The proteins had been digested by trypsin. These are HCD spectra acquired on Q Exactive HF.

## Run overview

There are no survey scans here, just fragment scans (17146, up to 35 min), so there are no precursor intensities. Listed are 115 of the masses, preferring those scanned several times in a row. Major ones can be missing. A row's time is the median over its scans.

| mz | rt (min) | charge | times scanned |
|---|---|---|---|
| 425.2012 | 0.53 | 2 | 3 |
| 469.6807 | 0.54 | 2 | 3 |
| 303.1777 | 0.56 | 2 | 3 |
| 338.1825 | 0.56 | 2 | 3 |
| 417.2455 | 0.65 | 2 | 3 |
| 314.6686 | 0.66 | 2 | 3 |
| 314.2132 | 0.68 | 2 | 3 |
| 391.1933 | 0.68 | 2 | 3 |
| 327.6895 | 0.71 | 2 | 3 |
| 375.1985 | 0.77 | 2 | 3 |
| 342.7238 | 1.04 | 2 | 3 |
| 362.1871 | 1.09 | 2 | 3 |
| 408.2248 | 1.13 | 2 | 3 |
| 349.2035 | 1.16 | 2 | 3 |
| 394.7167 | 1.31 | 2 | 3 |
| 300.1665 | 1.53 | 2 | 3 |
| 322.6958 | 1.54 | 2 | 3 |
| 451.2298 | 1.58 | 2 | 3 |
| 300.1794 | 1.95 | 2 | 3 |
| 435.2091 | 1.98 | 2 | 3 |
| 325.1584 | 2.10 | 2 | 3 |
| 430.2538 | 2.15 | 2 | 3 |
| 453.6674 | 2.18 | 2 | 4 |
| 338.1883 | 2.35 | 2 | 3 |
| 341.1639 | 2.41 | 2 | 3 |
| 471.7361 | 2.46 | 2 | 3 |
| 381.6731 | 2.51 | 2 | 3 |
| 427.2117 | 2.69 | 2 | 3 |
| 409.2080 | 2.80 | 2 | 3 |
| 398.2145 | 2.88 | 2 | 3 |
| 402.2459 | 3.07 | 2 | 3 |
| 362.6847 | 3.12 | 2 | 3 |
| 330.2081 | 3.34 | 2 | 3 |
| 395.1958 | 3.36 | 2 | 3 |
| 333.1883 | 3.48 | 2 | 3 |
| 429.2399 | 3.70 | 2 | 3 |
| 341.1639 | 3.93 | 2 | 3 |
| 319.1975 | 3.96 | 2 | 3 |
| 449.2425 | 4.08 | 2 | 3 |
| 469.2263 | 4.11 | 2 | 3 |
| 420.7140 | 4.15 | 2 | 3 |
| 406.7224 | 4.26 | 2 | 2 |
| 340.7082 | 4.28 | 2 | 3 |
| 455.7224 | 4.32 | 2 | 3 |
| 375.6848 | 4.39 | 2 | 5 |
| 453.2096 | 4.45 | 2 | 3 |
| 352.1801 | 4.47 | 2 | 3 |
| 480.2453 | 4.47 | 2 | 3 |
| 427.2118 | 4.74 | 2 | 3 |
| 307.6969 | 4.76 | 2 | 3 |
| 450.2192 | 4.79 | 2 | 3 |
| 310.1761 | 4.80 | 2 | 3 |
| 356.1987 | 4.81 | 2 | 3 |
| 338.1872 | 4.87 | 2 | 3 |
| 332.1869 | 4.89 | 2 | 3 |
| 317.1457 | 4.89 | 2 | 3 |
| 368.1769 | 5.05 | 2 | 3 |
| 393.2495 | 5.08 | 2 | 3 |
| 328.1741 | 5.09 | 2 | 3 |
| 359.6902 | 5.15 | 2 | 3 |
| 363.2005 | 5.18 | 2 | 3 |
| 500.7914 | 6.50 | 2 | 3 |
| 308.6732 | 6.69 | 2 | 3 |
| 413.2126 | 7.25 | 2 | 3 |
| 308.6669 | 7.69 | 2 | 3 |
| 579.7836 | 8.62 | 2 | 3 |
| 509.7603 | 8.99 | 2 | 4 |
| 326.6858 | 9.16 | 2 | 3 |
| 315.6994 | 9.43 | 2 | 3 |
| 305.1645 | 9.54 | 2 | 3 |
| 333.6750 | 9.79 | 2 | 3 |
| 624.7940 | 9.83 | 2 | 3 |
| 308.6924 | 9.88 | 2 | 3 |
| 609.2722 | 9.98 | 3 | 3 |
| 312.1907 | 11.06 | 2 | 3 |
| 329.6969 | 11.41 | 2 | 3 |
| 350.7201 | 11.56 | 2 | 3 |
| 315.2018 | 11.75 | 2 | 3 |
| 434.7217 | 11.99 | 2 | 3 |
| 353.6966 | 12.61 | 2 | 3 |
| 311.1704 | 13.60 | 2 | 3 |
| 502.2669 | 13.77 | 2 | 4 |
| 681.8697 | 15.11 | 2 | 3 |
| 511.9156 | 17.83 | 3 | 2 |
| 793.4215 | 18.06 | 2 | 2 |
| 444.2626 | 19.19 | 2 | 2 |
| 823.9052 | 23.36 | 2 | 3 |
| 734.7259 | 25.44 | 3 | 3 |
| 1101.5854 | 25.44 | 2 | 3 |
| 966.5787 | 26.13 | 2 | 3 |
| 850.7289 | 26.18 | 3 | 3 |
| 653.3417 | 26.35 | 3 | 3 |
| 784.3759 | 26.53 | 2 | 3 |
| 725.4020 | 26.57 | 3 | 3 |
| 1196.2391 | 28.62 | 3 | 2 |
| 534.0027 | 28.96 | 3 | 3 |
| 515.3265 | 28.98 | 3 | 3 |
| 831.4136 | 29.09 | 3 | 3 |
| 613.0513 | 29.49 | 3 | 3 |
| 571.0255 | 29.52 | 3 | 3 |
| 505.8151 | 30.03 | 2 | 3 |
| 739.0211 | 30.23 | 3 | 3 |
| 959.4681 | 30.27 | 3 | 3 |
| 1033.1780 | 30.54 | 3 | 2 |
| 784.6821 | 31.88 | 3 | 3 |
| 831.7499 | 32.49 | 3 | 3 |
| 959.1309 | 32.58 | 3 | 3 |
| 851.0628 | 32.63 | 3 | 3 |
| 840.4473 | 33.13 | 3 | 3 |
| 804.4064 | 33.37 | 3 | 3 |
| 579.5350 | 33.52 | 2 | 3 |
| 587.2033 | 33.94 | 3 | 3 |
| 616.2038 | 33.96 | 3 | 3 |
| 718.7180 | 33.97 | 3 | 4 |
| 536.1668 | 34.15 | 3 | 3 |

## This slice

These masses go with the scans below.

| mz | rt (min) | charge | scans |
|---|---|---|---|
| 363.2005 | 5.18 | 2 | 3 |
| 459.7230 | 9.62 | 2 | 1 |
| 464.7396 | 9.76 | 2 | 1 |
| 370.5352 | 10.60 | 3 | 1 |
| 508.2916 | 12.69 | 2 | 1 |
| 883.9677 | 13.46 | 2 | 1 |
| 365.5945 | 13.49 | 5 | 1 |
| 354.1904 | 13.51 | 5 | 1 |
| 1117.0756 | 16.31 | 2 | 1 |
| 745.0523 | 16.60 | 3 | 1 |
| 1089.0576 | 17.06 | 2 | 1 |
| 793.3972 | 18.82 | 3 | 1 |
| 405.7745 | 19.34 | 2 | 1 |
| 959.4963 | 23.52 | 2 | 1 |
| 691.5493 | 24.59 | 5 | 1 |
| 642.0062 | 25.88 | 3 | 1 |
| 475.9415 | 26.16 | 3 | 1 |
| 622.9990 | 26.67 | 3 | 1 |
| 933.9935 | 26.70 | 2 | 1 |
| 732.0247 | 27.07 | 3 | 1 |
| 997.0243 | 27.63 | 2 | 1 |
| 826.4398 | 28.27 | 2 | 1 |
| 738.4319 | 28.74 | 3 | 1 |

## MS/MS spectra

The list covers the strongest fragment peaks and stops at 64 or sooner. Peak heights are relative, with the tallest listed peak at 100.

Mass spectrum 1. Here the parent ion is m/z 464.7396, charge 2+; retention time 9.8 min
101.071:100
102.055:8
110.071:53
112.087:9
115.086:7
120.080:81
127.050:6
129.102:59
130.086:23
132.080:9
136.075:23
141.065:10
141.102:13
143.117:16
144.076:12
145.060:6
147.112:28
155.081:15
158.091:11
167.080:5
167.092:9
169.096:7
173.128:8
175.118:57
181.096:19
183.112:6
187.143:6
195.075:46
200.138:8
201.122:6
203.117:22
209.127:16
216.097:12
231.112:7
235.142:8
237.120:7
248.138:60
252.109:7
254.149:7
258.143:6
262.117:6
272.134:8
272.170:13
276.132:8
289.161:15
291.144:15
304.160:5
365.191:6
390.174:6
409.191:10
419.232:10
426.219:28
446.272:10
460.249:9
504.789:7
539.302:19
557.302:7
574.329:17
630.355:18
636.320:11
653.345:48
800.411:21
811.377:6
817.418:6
Proposed peptide: [Carbamidomethyl]-AFNIHNR
Confidence in the match: 0.90
Interpreted peaks: 101.071 = a1, 110.071 = immonium H, 112.087 = immonium R-NH3, 120.080 = immonium F, 158.091 = y1-NH3, 175.118 = y1, 248.138 = a2, 252.109 = internal-HN, 262.117 = internal-FN, 272.134 = y2-NH3, 276.132 = b2, 289.161 = y2, 365.191 = internal-NIH, 390.174 = b3, 409.191 = y3-NH3, 426.219 = y3, 539.302 = y4, 636.320 = y5-NH3, 653.345 = y5, 800.411 = y6

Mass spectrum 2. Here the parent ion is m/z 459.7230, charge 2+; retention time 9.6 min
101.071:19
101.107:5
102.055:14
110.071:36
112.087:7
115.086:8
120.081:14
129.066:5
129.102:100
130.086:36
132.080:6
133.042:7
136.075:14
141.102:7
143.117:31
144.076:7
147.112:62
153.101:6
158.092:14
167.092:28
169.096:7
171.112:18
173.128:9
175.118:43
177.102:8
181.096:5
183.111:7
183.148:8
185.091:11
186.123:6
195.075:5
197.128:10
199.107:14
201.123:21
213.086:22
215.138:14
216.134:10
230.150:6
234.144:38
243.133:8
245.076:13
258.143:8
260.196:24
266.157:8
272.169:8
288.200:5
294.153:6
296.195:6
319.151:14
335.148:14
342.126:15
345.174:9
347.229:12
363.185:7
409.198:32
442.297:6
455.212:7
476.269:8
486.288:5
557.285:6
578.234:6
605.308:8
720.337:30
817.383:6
Proposed peptide: TPDELESK
Confidence in the match: 0.99
Interpreted peaks: 101.107 = immonium K, 102.055 = immonium E, 129.102 = y1-H2O, 130.086 = y1-NH3, 147.112 = y1, 171.112 = a2, 181.096 = b2-H2O, 199.107 = b2, 216.134 = y2-H2O, 234.144 = y2, 294.153 = y5-H2O(2+), 342.126 = internal-PDE, 345.174 = y3-H2O, 363.185 = y3, 409.198 = y7(2+), 455.212 = internal-PDEL, 476.269 = y4, 605.308 = y5, 720.337 = y6, 817.383 = y7

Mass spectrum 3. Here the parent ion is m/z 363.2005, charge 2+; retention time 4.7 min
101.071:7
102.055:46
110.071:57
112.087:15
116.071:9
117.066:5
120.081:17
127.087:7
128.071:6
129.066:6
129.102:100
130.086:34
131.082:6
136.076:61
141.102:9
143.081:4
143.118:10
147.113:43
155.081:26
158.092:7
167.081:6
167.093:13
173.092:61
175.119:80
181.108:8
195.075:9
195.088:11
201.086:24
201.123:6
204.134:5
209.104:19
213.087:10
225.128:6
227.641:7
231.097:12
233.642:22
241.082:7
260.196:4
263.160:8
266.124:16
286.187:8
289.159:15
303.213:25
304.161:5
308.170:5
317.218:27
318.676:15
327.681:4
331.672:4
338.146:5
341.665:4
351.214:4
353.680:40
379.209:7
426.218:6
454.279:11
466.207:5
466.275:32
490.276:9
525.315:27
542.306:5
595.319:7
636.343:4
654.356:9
Proposed peptide: AEAHGLK
Confidence in the match: 0.99
Interpreted peaks: 102.055 = immonium E, 110.071 = immonium H, 129.102 = y1-H2O, 130.086 = y1-NH3, 147.113 = y1, 173.092 = a2, 201.086 = b2, 227.641 = y4(2+), 260.196 = y2, 263.160 = y5(2+), 266.124 = internal-AHG, 308.170 = internal-HGL, 317.218 = y3, 318.676 = y6-H2O(2+), 327.681 = y6(2+), 338.146 = internal-EAH, 379.209 = internal-AHGL, 454.279 = y4, 466.207 = b5, 525.315 = y5, 636.343 = y6-H2O, 654.356 = y6

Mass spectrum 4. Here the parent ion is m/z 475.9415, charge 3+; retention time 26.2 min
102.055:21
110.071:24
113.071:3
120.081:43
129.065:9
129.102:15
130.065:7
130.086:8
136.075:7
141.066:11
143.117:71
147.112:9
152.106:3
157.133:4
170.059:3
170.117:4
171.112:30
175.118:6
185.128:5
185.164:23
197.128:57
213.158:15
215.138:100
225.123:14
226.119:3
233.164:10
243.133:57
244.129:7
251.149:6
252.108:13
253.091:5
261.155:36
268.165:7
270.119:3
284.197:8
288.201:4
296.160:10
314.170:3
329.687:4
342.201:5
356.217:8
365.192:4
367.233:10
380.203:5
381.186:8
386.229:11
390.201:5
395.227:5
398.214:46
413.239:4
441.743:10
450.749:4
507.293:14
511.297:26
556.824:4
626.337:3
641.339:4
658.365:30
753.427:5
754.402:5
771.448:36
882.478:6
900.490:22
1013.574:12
Proposed peptide: ELAVLELFLHNK
Confidence in the match: 0.99
Interpreted peaks: 102.055 = a1, 110.071 = immonium H, 120.081 = immonium F, 129.102 = y1-H2O, 130.086 = y1-NH3, 143.117 = internal-AV-CO, 147.112 = y1, 157.133 = internal-LA-CO, 171.112 = internal-AV, 185.128 = internal-LA, 185.164 = internal-VL-CO, 213.158 = internal-VL, 215.138 = a2, 225.123 = b2-H2O, 243.133 = b2, 244.129 = y2-NH3, 251.149 = internal-LH, 252.108 = internal-HN, 261.155 = y2, 284.197 = internal-LAV, 296.160 = b3-H2O, 314.170 = b3, 329.687 = y5(2+), 342.201 = internal-VLE, 356.217 = internal-LEL, 365.192 = internal-LHN, 380.203 = y3-H2O, 381.186 = y3-NH3, 386.229 = y6(2+), 390.201 = internal-ELF, 395.227 = b4-H2O, 398.214 = y3, 413.239 = b4, 441.743 = y7-H2O(2+), 450.749 = y7(2+), 507.293 = y8(2+), 511.297 = y4, 556.824 = y9(2+), 641.339 = y5-NH3, 658.365 = y5, 771.448 = y6, 882.478 = y7-H2O, 900.490 = y7, 1013.574 = y8

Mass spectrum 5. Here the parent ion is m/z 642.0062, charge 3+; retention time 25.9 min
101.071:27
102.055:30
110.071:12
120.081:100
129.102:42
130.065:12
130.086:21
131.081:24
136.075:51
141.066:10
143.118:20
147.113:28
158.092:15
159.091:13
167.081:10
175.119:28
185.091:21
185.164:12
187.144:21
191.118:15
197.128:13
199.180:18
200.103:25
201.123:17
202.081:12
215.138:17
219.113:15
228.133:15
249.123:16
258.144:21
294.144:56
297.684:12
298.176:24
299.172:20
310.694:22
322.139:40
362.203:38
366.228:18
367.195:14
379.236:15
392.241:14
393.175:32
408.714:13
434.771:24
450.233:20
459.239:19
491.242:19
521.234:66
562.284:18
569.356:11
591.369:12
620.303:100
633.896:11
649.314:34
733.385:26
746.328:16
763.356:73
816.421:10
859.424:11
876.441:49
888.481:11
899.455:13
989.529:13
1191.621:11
Proposed peptide: [Carbamidomethyl]-TYAQVITTLINSAESQK
Confidence in the match: 0.70
Could also be: none of these, 0.30
Interpreted peaks: 101.071 = immonium Q, 102.055 = immonium E, 129.102 = y1-H2O, 130.086 = y1-NH3, 131.081 = a1, 136.075 = immonium Y, 147.113 = y1, 187.144 = internal-IT-CO, 197.128 = internal-IT-H2O, 200.103 = internal-AQ, 202.081 = internal-NS, 215.138 = internal-IT, 228.133 = internal-QV, 258.144 = y2-NH3, 294.144 = a2, 299.172 = internal-AQV, 322.139 = b2, 362.203 = y3, 393.175 = b3, 491.242 = y4, 521.234 = b4, 562.284 = y5, 620.303 = b5, 649.314 = y6, 733.385 = b6, 746.328 = y7-NH3, 763.356 = y7, 816.421 = b7-H2O, 876.441 = y8, 989.529 = y9, 1191.621 = y11

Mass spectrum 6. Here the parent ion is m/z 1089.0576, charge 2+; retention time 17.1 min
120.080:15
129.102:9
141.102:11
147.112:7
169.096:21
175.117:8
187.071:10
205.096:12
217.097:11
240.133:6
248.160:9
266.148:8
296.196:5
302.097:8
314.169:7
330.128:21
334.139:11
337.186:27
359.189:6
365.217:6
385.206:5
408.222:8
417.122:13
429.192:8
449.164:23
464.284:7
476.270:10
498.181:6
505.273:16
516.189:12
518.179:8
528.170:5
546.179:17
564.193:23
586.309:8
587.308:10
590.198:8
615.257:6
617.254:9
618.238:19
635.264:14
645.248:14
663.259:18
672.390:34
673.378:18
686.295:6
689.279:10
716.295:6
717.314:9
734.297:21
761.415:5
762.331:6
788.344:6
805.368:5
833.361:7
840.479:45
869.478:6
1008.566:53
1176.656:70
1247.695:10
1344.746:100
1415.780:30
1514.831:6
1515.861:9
Proposed peptide: FGQ[Deamidated]DDVVAPAPAPAPAPVVETK
Confidence in the match: 0.98
Interpreted peaks: 120.080 = immonium F, 129.102 = y1-H2O, 141.102 = internal-AP-CO, 147.112 = y1, 169.096 = internal-AP, 187.071 = internal-GQ[Deamidated], 205.096 = b2, 240.133 = internal-APA, 248.160 = y2, 266.148 = internal-PAP, 296.196 = internal-PVV, 302.097 = internal-GQ[Deamidated]D, 314.169 = internal-DVV, 330.128 = internal-DDV, 334.139 = b3, 337.186 = internal-APAP, 359.189 = y3-H2O, 365.217 = internal-PAPV, 385.206 = internal-DVVA, 417.122 = internal-GQ[Deamidated]DD, 449.164 = b4, 464.284 = internal-PAPVV, 476.270 = y4, 505.273 = internal-PAPAPA, 546.179 = b5-H2O, 564.193 = b5, 635.264 = a6, 645.248 = b6-H2O, 663.259 = b6, 672.390 = y6, 762.331 = b7, 805.368 = a8, 833.361 = b8, 840.479 = y8, 1008.566 = y10, 1176.656 = y12, 1247.695 = y13, 1344.746 = y14, 1415.780 = y15

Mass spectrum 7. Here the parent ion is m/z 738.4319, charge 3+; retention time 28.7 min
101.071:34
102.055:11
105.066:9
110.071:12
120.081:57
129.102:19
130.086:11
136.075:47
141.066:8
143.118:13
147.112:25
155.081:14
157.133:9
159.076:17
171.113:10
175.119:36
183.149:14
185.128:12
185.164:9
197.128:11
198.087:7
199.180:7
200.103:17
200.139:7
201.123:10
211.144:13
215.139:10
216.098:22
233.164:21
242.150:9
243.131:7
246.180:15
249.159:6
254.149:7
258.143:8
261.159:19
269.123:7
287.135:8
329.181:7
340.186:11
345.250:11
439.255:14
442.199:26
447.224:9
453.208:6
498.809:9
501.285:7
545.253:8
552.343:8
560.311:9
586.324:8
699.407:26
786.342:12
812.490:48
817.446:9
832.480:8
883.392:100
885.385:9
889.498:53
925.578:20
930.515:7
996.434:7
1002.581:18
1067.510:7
Proposed peptide: LPIEVFLIASQLGSSEALVVK
Confidence in the match: 0.99
Interpreted peaks: 101.071 = immonium Q, 102.055 = immonium E, 120.081 = immonium F, 129.102 = y1-H2O, 130.086 = y1-NH3, 147.112 = y1, 183.149 = a2, 211.144 = b2, 246.180 = y2, 258.143 = internal-LGS, 269.123 = internal-ASQ-H2O, 287.135 = internal-ASQ, 329.181 = internal-SQL, 340.186 = internal-PIE, 345.250 = y3, 439.255 = internal-PIEV, 552.343 = b5, 586.324 = internal-PIEVF, 699.407 = b6, 812.490 = b7, 832.480 = y8, 889.498 = y9, 925.578 = b8, 1002.581 = y10

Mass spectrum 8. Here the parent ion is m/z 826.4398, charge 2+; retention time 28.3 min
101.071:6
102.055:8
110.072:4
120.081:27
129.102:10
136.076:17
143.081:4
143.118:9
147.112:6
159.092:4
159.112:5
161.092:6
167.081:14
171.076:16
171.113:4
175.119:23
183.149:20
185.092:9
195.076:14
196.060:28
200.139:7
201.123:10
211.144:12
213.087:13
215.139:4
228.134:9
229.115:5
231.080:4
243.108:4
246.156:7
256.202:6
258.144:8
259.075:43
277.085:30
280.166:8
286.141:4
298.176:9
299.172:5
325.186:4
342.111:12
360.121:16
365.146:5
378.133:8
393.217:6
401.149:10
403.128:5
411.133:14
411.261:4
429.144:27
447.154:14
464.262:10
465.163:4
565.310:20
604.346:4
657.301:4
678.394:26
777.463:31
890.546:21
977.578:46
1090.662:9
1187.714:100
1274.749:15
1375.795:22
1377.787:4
Proposed peptide: EM[Oxidation]TSPLSLVITAFAR
Confidence in the match: 0.99
Interpreted peaks: 102.055 = a1, 120.081 = immonium F, 167.081 = internal-SP-H2O, 175.119 = y1, 183.149 = internal-PL-CO, 185.092 = internal-SP, 201.123 = internal-LS, 211.144 = internal-PL, 213.087 = b2-CH4SO, 215.139 = internal-IT, 246.156 = y2, 259.075 = b2-H2O, 277.085 = b2, 280.166 = internal-SPL-H2O, 286.141 = internal-TSP, 298.176 = internal-SPL, 360.121 = b3-H2O, 378.133 = b3, 411.261 = internal-PLSL, 447.154 = b4-H2O, 464.262 = y4, 465.163 = b4, 565.310 = y5, 678.394 = y6, 777.463 = y7, 890.546 = y8, 977.578 = y9, 1090.662 = y10, 1187.714 = y11, 1274.749 = y12, 1375.795 = y13

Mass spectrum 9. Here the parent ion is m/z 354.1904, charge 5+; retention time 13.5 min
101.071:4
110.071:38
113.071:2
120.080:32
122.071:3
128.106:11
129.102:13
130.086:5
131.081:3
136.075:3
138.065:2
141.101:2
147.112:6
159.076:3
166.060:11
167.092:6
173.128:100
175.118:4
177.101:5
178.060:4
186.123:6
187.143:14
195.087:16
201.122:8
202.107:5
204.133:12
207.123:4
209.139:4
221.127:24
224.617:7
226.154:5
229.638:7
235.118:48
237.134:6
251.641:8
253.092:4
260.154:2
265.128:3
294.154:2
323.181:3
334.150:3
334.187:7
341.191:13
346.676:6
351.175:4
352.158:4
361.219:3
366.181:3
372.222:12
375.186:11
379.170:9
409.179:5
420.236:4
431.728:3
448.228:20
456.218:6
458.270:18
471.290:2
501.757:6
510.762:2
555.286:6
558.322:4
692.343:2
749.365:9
Proposed peptide: SLPHVNVGTIGHVDHGK
Confidence in the match: 0.99
Interpreted peaks: 110.071 = immonium H, 129.102 = y1-H2O, 130.086 = y1-NH3, 147.112 = y1, 173.128 = a2, 186.123 = y2-H2O, 201.122 = b2, 204.133 = y2, 294.154 = internal-GHV, 323.181 = y3-H2O, 334.187 = internal-PHV, 341.191 = y3, 346.676 = y6(2+), 351.175 = internal-HVN, 352.158 = internal-HVD, 366.181 = y7-H2O(2+), 375.186 = y7(2+), 409.179 = internal-GHVD, 431.728 = y8(2+), 448.228 = internal-PHVN, 456.218 = y4, 501.757 = y10-H2O(2+), 510.762 = y10(2+), 555.286 = y5, 692.343 = y6, 749.365 = y7

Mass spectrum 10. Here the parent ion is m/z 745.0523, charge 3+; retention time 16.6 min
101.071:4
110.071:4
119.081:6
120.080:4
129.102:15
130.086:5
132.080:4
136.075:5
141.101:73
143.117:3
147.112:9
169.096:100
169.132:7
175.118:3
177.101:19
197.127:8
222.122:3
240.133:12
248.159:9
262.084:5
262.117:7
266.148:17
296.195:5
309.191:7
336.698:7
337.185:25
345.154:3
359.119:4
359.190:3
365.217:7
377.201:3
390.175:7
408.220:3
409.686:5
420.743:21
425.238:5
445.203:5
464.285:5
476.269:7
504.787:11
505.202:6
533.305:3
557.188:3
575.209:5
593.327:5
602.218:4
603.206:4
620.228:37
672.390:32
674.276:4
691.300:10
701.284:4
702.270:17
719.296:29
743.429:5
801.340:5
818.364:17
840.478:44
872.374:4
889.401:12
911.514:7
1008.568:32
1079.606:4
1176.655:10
Proposed peptide: [Carbamidomethyl]-FGQDDVVAPAPAPAPAPVVETK
Confidence in the match: 0.45
Could also be: none of these, 0.55
Interpreted peaks: 101.071 = immonium Q, 120.080 = immonium F, 129.102 = y1-H2O, 130.086 = y1-NH3, 141.101 = internal-AP-CO, 147.112 = y1, 169.096 = internal-AP, 169.132 = internal-PV-CO, 177.101 = a1, 197.127 = internal-PV, 240.133 = internal-APA, 248.159 = y2, 262.117 = b2, 266.148 = internal-PAP, 296.195 = internal-PVV, 336.698 = y6(2+), 337.185 = internal-APAP, 359.119 = internal-QDD, 359.190 = y3-H2O, 365.217 = internal-PAPV, 377.201 = y3, 390.175 = b3, 420.743 = y8(2+), 425.238 = internal-PVVE, 464.285 = internal-PAPVV, 476.269 = y4, 504.787 = y10(2+), 505.202 = b4, 533.305 = internal-PAPAPV, 593.327 = internal-PAPVVE, 602.218 = b5-H2O, 603.206 = b5-NH3, 620.228 = b5, 672.390 = y6, 691.300 = a6, 701.284 = b6-H2O, 702.270 = b6-NH3, 719.296 = b6, 743.429 = y7, 801.340 = b7-NH3, 818.364 = b7, 840.478 = y8, 872.374 = b8-NH3, 889.401 = b8, 911.514 = y9, 1008.568 = y10, 1079.606 = y11, 1176.655 = y12

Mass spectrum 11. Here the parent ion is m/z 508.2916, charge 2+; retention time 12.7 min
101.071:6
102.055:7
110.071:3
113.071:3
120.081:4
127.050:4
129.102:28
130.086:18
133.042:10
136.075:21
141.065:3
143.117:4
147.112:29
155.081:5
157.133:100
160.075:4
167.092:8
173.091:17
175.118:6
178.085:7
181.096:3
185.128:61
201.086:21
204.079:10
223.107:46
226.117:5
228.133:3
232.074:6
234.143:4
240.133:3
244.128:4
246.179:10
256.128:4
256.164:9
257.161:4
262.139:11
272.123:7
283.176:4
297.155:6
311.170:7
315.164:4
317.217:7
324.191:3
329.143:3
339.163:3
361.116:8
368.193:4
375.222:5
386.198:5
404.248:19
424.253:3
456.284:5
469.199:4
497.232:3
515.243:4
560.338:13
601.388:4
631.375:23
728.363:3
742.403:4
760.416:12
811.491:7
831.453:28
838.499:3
Proposed peptide: ALAEAGVSAVK
Confidence in the match: 0.99
Interpreted peaks: 102.055 = immonium E, 129.102 = y1-H2O, 130.086 = y1-NH3, 147.112 = y1, 157.133 = a2, 173.091 = internal-AE-CO, 185.128 = b2, 201.086 = internal-AE, 226.117 = internal-GVS-H2O, 228.133 = internal-AGV, 244.128 = internal-GVS, 246.179 = y2, 256.164 = b3, 272.123 = internal-AEA, 315.164 = internal-AGVS, 317.217 = y3, 329.143 = internal-AEAG, 404.248 = y4, 560.338 = y6, 631.375 = y7, 742.403 = y8-H2O, 760.416 = y8, 831.453 = y9

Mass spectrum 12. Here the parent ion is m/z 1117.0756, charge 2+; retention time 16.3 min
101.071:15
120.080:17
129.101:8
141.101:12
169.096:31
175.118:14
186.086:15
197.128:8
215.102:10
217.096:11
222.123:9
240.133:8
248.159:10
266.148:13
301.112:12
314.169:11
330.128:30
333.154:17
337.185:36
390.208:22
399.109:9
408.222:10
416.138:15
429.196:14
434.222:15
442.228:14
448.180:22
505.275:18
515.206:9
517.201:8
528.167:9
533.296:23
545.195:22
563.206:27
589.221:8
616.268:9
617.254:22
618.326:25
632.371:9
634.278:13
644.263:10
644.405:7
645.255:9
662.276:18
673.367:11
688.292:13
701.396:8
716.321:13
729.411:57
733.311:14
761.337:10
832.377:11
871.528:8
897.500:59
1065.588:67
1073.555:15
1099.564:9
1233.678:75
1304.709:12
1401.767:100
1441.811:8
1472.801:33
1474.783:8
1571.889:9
Proposed peptide: FGQDDVVAPAPAPAPAPVVE[Carbamidomethyl]TK
Confidence in the match: 0.90
Interpreted peaks: 101.071 = immonium Q, 120.080 = immonium F, 129.101 = y1-H2O, 141.101 = internal-AP-CO, 169.096 = internal-AP, 186.086 = internal-GQ, 197.128 = internal-PV, 215.102 = internal-DV, 240.133 = internal-APA, 248.159 = y2, 266.148 = internal-PAP, 301.112 = internal-GQD, 314.169 = internal-DVV, 330.128 = internal-DDV, 333.154 = b3, 337.185 = internal-APAP, 416.138 = internal-GQDD, 429.196 = internal-DDVV, 434.222 = y3, 448.180 = b4, 505.275 = internal-PAPAPA, 545.195 = b5-H2O, 563.206 = b5, 634.278 = a6, 644.263 = b6-H2O, 645.255 = b6-NH3, 662.276 = b6, 729.411 = y6, 761.337 = b7, 832.377 = b8, 897.500 = y8, 1065.588 = y10, 1233.678 = y12, 1304.709 = y13, 1401.767 = y14, 1472.801 = y15

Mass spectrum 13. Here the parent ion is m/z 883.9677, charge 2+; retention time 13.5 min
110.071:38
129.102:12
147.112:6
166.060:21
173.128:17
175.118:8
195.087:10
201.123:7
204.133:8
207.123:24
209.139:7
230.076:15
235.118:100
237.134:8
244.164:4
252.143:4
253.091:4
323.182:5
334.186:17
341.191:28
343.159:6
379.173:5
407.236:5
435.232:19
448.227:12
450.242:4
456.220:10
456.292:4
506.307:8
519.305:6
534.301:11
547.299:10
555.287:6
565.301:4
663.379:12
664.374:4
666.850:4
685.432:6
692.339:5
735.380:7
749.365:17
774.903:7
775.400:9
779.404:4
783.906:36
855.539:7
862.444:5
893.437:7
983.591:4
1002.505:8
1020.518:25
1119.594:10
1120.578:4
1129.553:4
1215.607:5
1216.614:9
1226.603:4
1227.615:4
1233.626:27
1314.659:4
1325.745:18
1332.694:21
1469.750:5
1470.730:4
The same neutral mass as scan 9, at another charge and at about the same time. Shared peaks include scan 9's b2, y1, y2, y3, y4, y5, y6 and y7.
Proposed peptide: SLPHVNVGTIGHVDHGK
Confidence in the match: 0.99
Interpreted peaks: 110.071 = immonium H, 129.102 = y1-H2O, 147.112 = y1, 173.128 = a2, 195.087 = internal-GH, 201.123 = b2, 204.133 = y2, 207.123 = internal-PH-CO, 209.139 = internal-HV-CO, 235.118 = internal-PH, 237.134 = internal-HV, 253.091 = internal-DH, 323.182 = y3-H2O, 334.186 = internal-PHV, 341.191 = y3, 407.236 = a4, 435.232 = b4, 448.227 = internal-PHVN, 450.242 = internal-HVNV, 456.220 = y4, 506.307 = a5, 534.301 = b5, 547.299 = internal-PHVNV, 555.287 = y5, 666.850 = y13(2+), 692.339 = y6, 735.380 = y14(2+), 749.365 = y7, 774.903 = y15-H2O(2+), 775.400 = y15-NH3(2+), 783.906 = y15(2+), 862.444 = y8, 1002.505 = y10-H2O, 1020.518 = y10, 1119.594 = y11, 1215.607 = y12-H2O, 1233.626 = y12, 1332.694 = y13, 1469.750 = y14

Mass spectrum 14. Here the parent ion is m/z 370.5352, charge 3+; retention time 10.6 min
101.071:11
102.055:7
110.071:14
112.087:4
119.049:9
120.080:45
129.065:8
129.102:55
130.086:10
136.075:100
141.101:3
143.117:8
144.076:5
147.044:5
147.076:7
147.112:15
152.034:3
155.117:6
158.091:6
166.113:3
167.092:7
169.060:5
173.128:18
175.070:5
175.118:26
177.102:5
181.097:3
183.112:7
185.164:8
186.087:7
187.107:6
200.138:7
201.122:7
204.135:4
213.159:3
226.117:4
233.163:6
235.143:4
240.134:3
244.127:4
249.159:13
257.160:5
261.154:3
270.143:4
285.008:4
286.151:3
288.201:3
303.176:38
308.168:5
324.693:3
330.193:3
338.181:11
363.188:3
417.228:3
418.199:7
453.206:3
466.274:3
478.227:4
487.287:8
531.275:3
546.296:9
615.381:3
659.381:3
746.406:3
Proposed peptide: YLSSLKDQR
Confidence in the match: 0.99
Interpreted peaks: 101.071 = immonium Q, 112.087 = immonium R-NH3, 136.075 = immonium Y, 158.091 = y1-NH3, 175.118 = y1, 249.159 = a2, 286.151 = y2-NH3, 303.176 = y2, 330.193 = y5(2+), 417.228 = y7(2+), 418.199 = y3, 546.296 = y4, 659.381 = y5, 746.406 = y6

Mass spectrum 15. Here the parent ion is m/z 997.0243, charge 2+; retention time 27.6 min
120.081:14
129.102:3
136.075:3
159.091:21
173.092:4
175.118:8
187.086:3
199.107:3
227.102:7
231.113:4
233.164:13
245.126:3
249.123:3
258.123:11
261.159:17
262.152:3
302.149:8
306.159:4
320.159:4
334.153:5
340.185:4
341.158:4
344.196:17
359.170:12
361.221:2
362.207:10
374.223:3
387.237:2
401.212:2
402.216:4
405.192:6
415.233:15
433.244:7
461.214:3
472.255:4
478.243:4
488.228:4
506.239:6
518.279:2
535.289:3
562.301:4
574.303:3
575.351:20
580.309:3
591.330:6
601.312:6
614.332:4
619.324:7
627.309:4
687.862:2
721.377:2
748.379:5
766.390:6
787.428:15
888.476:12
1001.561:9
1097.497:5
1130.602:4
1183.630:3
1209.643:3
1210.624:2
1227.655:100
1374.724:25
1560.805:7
Proposed peptide: LFTAWFPELTPDTLVSR
Confidence in the match: 0.99
Interpreted peaks: 120.081 = immonium F, 159.091 = immonium W, 173.092 = internal-TA, 175.118 = y1, 199.107 = internal-TP, 227.102 = internal-PE, 231.113 = internal-FT-H2O, 233.164 = a2, 245.126 = y2-NH3, 249.123 = internal-FT, 258.123 = internal-AW, 261.159 = b2, 262.152 = y2, 302.149 = internal-FTA-H2O, 306.159 = internal-WF-CO, 320.159 = internal-FTA, 334.153 = internal-WF, 340.185 = internal-PEL, 341.158 = internal-TAW-H2O, 344.196 = b3-H2O, 359.170 = internal-TAW, 361.221 = y3, 362.207 = b3, 405.192 = internal-AWF, 415.233 = b4-H2O, 433.244 = b4, 506.239 = internal-FTAW, 575.351 = y5, 591.330 = a5, 601.312 = b5-H2O, 614.332 = y11(2+), 619.324 = b5, 687.862 = y12(2+), 748.379 = b6-H2O, 766.390 = b6, 787.428 = y7, 888.476 = y8, 1001.561 = y9, 1130.602 = y10, 1209.643 = y11-H2O, 1210.624 = y11-NH3, 1227.655 = y11, 1374.724 = y12, 1560.805 = y13

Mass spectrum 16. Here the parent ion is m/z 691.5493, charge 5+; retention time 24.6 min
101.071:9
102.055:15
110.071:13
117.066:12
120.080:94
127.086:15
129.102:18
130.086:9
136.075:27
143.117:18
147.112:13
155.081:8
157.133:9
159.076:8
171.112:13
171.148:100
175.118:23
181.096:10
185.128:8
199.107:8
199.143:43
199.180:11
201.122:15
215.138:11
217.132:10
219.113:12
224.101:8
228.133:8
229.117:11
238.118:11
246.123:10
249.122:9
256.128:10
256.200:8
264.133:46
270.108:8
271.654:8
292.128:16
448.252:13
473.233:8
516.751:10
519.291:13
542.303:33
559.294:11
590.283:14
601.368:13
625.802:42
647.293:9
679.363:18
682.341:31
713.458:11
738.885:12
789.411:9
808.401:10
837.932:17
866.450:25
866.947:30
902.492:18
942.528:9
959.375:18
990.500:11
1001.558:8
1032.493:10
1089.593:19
Proposed peptide: VVEGTPFEC[Carbamidomethyl]LKDTFVGPTLIAFSHEHPGAAAR
Confidence in the match: 0.90
Interpreted peaks: 102.055 = immonium E, 110.071 = immonium H, 120.080 = immonium F, 127.086 = internal-GP-CO, 155.081 = internal-GP, 157.133 = internal-IA-CO, 159.076 = internal-GT, 171.112 = internal-TP-CO, 171.148 = a2, 175.118 = y1, 181.096 = internal-TP-H2O, 185.128 = internal-IA, 199.107 = internal-TP, 199.143 = b2, 201.122 = internal-VE-CO, 215.138 = internal-TL, 219.113 = internal-AF, 229.117 = internal-VE, 238.118 = internal-GTP-H2O, 249.122 = internal-TF, 256.128 = internal-GTP, 271.654 = y6(2+), 473.233 = y9(2+), 516.751 = y10(2+), 542.303 = y6, 590.283 = y11(2+), 625.802 = y12(2+), 679.363 = y7, 682.341 = y13(2+), 738.885 = y14(2+), 789.411 = y15(2+), 808.401 = y8, 837.932 = y16(2+), 866.450 = y17(2+), 866.947 = y17(2+) 13C, 1032.493 = y10

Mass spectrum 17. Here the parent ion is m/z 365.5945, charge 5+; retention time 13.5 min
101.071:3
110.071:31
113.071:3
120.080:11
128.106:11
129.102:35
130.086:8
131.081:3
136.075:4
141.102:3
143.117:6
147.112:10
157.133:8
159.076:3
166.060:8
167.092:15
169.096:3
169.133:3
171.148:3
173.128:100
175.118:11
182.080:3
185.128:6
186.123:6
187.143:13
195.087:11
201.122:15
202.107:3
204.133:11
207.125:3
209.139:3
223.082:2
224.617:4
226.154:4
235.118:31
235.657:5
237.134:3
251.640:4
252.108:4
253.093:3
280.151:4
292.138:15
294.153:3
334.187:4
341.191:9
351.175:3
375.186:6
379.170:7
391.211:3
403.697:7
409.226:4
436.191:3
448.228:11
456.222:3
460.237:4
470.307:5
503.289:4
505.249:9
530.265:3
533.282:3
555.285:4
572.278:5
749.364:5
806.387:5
Relative to scan 13, the neutral mass is about 57.02 Da heavier. Shared peaks include scan 13's b2, y1, y2, y3, y4 and y5. Moved by the same mass: that scan's y6 to 749.364, y7 to 806.387.
Proposed peptide: SLPHVNVGTIGH[Carbamidomethyl]VDHGK
Confidence in the match: 0.75
Could also be: none of these, 0.25
Interpreted peaks: 110.071 = immonium H, 129.102 = y1-H2O, 130.086 = y1-NH3, 131.081 = internal-GT-CO, 147.112 = y1, 159.076 = internal-GT, 167.092 = internal-HG-CO, 173.128 = a2, 186.123 = y2-H2O, 195.087 = internal-HG, 201.122 = b2, 204.133 = y2, 207.125 = internal-PH-CO, 209.139 = internal-HV-CO, 235.118 = internal-PH, 237.134 = internal-HV, 252.108 = internal-GH[Carbamidomethyl], 253.093 = internal-DH, 294.153 = internal-H[Carbamidomethyl]V, 334.187 = internal-PHV, 341.191 = y3, 351.175 = internal-HVN, 375.186 = y6(2+), 403.697 = y7(2+), 448.228 = internal-PHVN, 456.222 = y4, 460.237 = y8(2+), 530.265 = y10-H2O(2+), 555.285 = y5, 749.364 = y6, 806.387 = y7

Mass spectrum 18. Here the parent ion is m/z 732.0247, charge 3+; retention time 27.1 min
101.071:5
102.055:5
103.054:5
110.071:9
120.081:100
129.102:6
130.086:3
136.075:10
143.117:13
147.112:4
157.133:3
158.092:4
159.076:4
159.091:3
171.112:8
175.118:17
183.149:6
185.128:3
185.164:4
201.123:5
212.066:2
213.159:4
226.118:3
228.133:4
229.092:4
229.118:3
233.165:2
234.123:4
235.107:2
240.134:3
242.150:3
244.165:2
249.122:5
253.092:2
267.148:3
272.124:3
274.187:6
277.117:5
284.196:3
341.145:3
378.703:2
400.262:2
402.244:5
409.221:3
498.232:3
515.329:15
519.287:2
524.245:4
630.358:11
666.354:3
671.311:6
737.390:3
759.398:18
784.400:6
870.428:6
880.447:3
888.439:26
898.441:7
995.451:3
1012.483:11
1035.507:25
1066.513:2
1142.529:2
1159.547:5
Proposed peptide: GTLHDFLNNFFEEDLQVR
Confidence in the match: 0.99
Interpreted peaks: 101.071 = immonium Q, 102.055 = immonium E, 110.071 = immonium H, 120.081 = immonium F, 158.092 = y1-NH3, 159.076 = b2, 175.118 = y1, 201.123 = internal-DL-CO, 228.133 = internal-LN, 229.092 = internal-NN, 229.118 = internal-DL, 242.150 = internal-LQ, 244.165 = a3, 249.122 = internal-FE-CO, 253.092 = internal-HD, 274.187 = y2, 277.117 = internal-FE, 402.244 = y3, 409.221 = b4, 498.232 = b9-NH3(2+), 515.329 = y4, 524.245 = b5, 630.358 = y5, 671.311 = b6, 759.398 = y6, 784.400 = b7, 870.428 = y7-H2O, 888.439 = y7, 898.441 = b8, 995.451 = b9-NH3, 1012.483 = b9, 1035.507 = y8, 1142.529 = b10-NH3, 1159.547 = b10

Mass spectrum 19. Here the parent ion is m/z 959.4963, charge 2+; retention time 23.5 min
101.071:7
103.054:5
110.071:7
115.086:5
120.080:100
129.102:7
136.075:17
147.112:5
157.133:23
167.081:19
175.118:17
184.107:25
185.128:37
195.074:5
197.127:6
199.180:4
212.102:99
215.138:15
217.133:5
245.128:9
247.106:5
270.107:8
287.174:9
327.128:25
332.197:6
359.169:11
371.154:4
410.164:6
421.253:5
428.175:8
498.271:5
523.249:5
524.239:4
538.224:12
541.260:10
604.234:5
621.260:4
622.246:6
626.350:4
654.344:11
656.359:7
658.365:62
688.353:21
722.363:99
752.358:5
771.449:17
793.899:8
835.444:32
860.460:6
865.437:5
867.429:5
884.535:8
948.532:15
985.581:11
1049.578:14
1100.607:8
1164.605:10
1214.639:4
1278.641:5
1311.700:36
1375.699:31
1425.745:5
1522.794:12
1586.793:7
Proposed peptide: ALFPNPNDTLLPGM[Oxidation]FVR
Confidence in the match: 0.98
Interpreted peaks: 120.080 = immonium F, 157.133 = a2, 175.118 = y1, 184.107 = internal-PN-CO, 185.128 = b2, 197.127 = internal-TL-H2O, 212.102 = internal-PN, 215.138 = internal-TL, 217.133 = internal-FP-CO, 245.128 = internal-FP, 327.128 = internal-PND, 332.197 = b3, 359.169 = internal-FPN, 421.253 = y3, 428.175 = internal-PNDT, 538.224 = internal-PNPND, 541.260 = internal-PNDTL, 654.344 = internal-PNDTLL, 658.365 = y6-CH4SO, 688.353 = y12(2+), 722.363 = y6, 771.449 = y7-CH4SO, 793.899 = y14(2+), 835.444 = y7, 867.429 = y15(2+), 884.535 = y8-CH4SO, 948.532 = y8, 985.581 = y9-CH4SO, 1049.578 = y9, 1100.607 = y10-CH4SO, 1164.605 = y10, 1278.641 = y11, 1311.700 = y12-CH4SO, 1375.699 = y12, 1425.745 = y13-CH4SO, 1522.794 = y14-CH4SO, 1586.793 = y14

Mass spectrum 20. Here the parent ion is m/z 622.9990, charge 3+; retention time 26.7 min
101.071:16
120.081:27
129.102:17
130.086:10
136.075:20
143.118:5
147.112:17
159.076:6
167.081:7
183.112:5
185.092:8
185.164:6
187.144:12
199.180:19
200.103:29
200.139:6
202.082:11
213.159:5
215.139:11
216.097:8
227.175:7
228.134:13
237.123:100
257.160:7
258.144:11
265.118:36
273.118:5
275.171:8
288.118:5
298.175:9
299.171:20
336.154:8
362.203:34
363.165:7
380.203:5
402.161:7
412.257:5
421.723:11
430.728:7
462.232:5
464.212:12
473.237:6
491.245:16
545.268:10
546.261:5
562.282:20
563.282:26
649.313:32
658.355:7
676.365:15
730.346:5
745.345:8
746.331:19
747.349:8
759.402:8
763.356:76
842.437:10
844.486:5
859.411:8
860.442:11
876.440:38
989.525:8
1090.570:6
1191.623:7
Proposed peptide: TYAQVITTLINSAESQK
Confidence in the match: 0.99
Interpreted peaks: 101.071 = immonium Q, 129.102 = y1-H2O, 130.086 = y1-NH3, 136.075 = immonium Y, 147.112 = y1, 159.076 = internal-SA, 185.164 = internal-VI-CO, 187.144 = internal-IT-CO, 199.180 = internal-LI-CO, 200.103 = internal-AQ, 200.139 = internal-QV-CO, 202.082 = internal-NS, 213.159 = internal-VI, 215.139 = internal-IT, 216.097 = internal-SQ, 227.175 = internal-LI, 228.134 = internal-QV, 237.123 = a2, 257.160 = y2-H2O, 258.144 = y2-NH3, 265.118 = b2, 273.118 = internal-NSA, 275.171 = y2, 288.118 = internal-SAE, 299.171 = internal-AQV, 336.154 = b3, 362.203 = y3, 363.165 = internal-YAQ, 402.161 = internal-NSAE, 412.257 = internal-AQVI, 462.232 = internal-YAQV, 464.212 = b4, 473.237 = y4-H2O, 491.245 = y4, 545.268 = b5-H2O, 562.282 = y5, 563.282 = b5, 649.313 = y6, 658.355 = b6-H2O, 676.365 = b6, 745.345 = y7-H2O, 746.331 = y7-NH3, 759.402 = b7-H2O, 763.356 = y7, 859.411 = y8-NH3, 860.442 = b8-H2O, 876.440 = y8, 989.525 = y9, 1090.570 = y10, 1191.623 = y11

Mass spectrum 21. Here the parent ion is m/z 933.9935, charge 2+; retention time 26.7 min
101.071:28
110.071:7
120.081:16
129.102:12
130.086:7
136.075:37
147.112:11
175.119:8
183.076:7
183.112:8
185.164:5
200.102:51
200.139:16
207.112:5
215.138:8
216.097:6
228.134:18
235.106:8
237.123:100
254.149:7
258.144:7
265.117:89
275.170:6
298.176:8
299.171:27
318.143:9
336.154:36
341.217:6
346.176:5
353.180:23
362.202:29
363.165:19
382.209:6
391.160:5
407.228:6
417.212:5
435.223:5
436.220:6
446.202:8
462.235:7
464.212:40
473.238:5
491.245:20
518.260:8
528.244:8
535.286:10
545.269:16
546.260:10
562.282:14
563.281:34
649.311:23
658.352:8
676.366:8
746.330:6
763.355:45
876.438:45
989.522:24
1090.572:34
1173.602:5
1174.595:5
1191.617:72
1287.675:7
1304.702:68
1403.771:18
Same neutral mass as scan 20, at another charge and at about the same time. Recurring here: scan 20's y4, y5, y6, y7, y8, y9, y10 and y11.
Proposed peptide: TYAQVITTLINSAESQK
Confidence in the match: 0.99
Interpreted peaks: 101.071 = immonium Q, 129.102 = y1-H2O, 130.086 = y1-NH3, 136.075 = immonium Y, 147.112 = y1, 200.102 = internal-AQ, 200.139 = internal-QV-CO, 207.112 = internal-YA-CO, 215.138 = internal-IT, 216.097 = internal-SQ, 228.134 = internal-QV, 235.106 = internal-YA, 237.123 = a2, 258.144 = y2-NH3, 265.117 = b2, 275.170 = y2, 299.171 = internal-AQV, 318.143 = b3-H2O, 336.154 = b3, 341.217 = internal-QVI, 362.202 = y3, 363.165 = internal-YAQ, 436.220 = a4, 446.202 = b4-H2O, 462.235 = internal-YAQV, 464.212 = b4, 473.238 = y4-H2O, 491.245 = y4, 535.286 = a5, 545.269 = b5-H2O, 546.260 = b5-NH3, 562.282 = y5, 563.281 = b5, 649.311 = y6, 658.352 = b6-H2O, 676.366 = b6, 746.330 = y7-NH3, 763.355 = y7, 876.438 = y8, 989.522 = y9, 1090.572 = y10, 1173.602 = y11-H2O, 1174.595 = y11-NH3, 1191.617 = y11, 1304.702 = y12, 1403.771 = y13

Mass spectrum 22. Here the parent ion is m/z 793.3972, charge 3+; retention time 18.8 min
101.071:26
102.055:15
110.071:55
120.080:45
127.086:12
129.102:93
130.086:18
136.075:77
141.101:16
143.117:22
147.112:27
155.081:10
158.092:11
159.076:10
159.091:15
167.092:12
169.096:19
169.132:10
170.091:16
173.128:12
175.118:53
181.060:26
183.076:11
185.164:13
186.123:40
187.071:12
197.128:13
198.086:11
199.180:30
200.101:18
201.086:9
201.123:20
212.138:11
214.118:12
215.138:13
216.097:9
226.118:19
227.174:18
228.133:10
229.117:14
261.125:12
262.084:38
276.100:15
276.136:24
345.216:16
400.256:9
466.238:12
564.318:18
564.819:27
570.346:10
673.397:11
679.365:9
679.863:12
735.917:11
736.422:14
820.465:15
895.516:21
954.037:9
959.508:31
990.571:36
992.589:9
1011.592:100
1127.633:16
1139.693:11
Proposed peptide: NM[Oxidation]M[Oxidation]GAEELALMKPGSILINASR
Confidence in the match: 0.35
Could also be: NM[Oxidation]MGAEELALM[Oxidation]KPGSILINASR, 0.25; none of these, 0.40
These differ only in where the modification sits.
Interpreted peaks, assuming the first: 102.055 = immonium E, 158.092 = y1-NH3, 175.118 = y1, 198.086 = b2-CH4SO, 262.084 = b2, 673.397 = y6, 735.917 = y14(2+), 736.422 = y14(2+) 13C

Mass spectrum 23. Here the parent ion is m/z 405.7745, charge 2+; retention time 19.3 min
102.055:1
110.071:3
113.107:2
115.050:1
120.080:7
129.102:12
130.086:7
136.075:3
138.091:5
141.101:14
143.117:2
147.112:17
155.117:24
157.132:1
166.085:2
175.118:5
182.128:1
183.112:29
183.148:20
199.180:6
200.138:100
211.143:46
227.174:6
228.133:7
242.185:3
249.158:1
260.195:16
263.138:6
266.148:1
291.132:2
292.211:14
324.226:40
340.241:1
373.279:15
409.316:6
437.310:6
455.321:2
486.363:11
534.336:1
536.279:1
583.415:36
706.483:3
Proposed peptide: NLPLLLK
Confidence in the match: 0.99
Interpreted peaks: 129.102 = y1-H2O, 130.086 = y1-NH3, 147.112 = y1, 183.148 = internal-LP-CO, 199.180 = internal-LL-CO, 200.138 = a2, 211.143 = internal-LP, 227.174 = internal-LL, 228.133 = b2, 242.185 = y2-H2O, 260.195 = y2, 292.211 = y5(2+), 324.226 = internal-LPL, 340.241 = y6-NH3(2+), 373.279 = y3, 437.310 = internal-LPLL, 486.363 = y4, 583.415 = y5

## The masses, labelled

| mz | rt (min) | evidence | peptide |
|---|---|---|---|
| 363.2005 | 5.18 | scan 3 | AEAHGLK |
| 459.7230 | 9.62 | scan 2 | TPDELESK |
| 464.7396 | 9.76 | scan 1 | [Carbamidomethyl]-AFNIHNR |
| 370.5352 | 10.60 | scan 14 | YLSSLKDQR |
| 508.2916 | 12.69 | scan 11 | ALAEAGVSAVK |
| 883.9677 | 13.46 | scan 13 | SLPHVNVGTIGHVDHGK |
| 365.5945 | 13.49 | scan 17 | SLPHVNVGTIGH[Carbamidomethyl]VDHGK (uncertain) |
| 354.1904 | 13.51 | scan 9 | SLPHVNVGTIGHVDHGK |
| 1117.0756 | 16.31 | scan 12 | FGQDDVVAPAPAPAPAPVVE[Carbamidomethyl]TK |
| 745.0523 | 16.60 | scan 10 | [Carbamidomethyl]-FGQDDVVAPAPAPAPAPVVETK (only a guess) |
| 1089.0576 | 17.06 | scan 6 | FGQ[Deamidated]DDVVAPAPAPAPAPVVETK |
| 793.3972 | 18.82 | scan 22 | NM[Oxidation]M[Oxidation]GAEELALMKPGSILINASR (only a guess) |
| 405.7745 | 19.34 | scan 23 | NLPLLLK |
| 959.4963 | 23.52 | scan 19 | ALFPNPNDTLLPGM[Oxidation]FVR |
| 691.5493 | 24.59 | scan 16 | VVEGTPFEC[Carbamidomethyl]LKDTFVGPTLIAFSHEHPGAAAR |
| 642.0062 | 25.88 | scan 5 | [Carbamidomethyl]-TYAQVITTLINSAESQK (uncertain) |
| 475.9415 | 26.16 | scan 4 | ELAVLELFLHNK |
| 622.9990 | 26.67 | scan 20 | TYAQVITTLINSAESQK |
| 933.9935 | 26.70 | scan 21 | TYAQVITTLINSAESQK |
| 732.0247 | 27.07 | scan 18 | GTLHDFLNNFFEEDLQVR |
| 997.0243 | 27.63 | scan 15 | LFTAWFPELTPDTLVSR |
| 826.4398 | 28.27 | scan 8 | EM[Oxidation]TSPLSLVITAFAR |
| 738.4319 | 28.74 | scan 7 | LPIEVFLIASQLGSSEALVVK |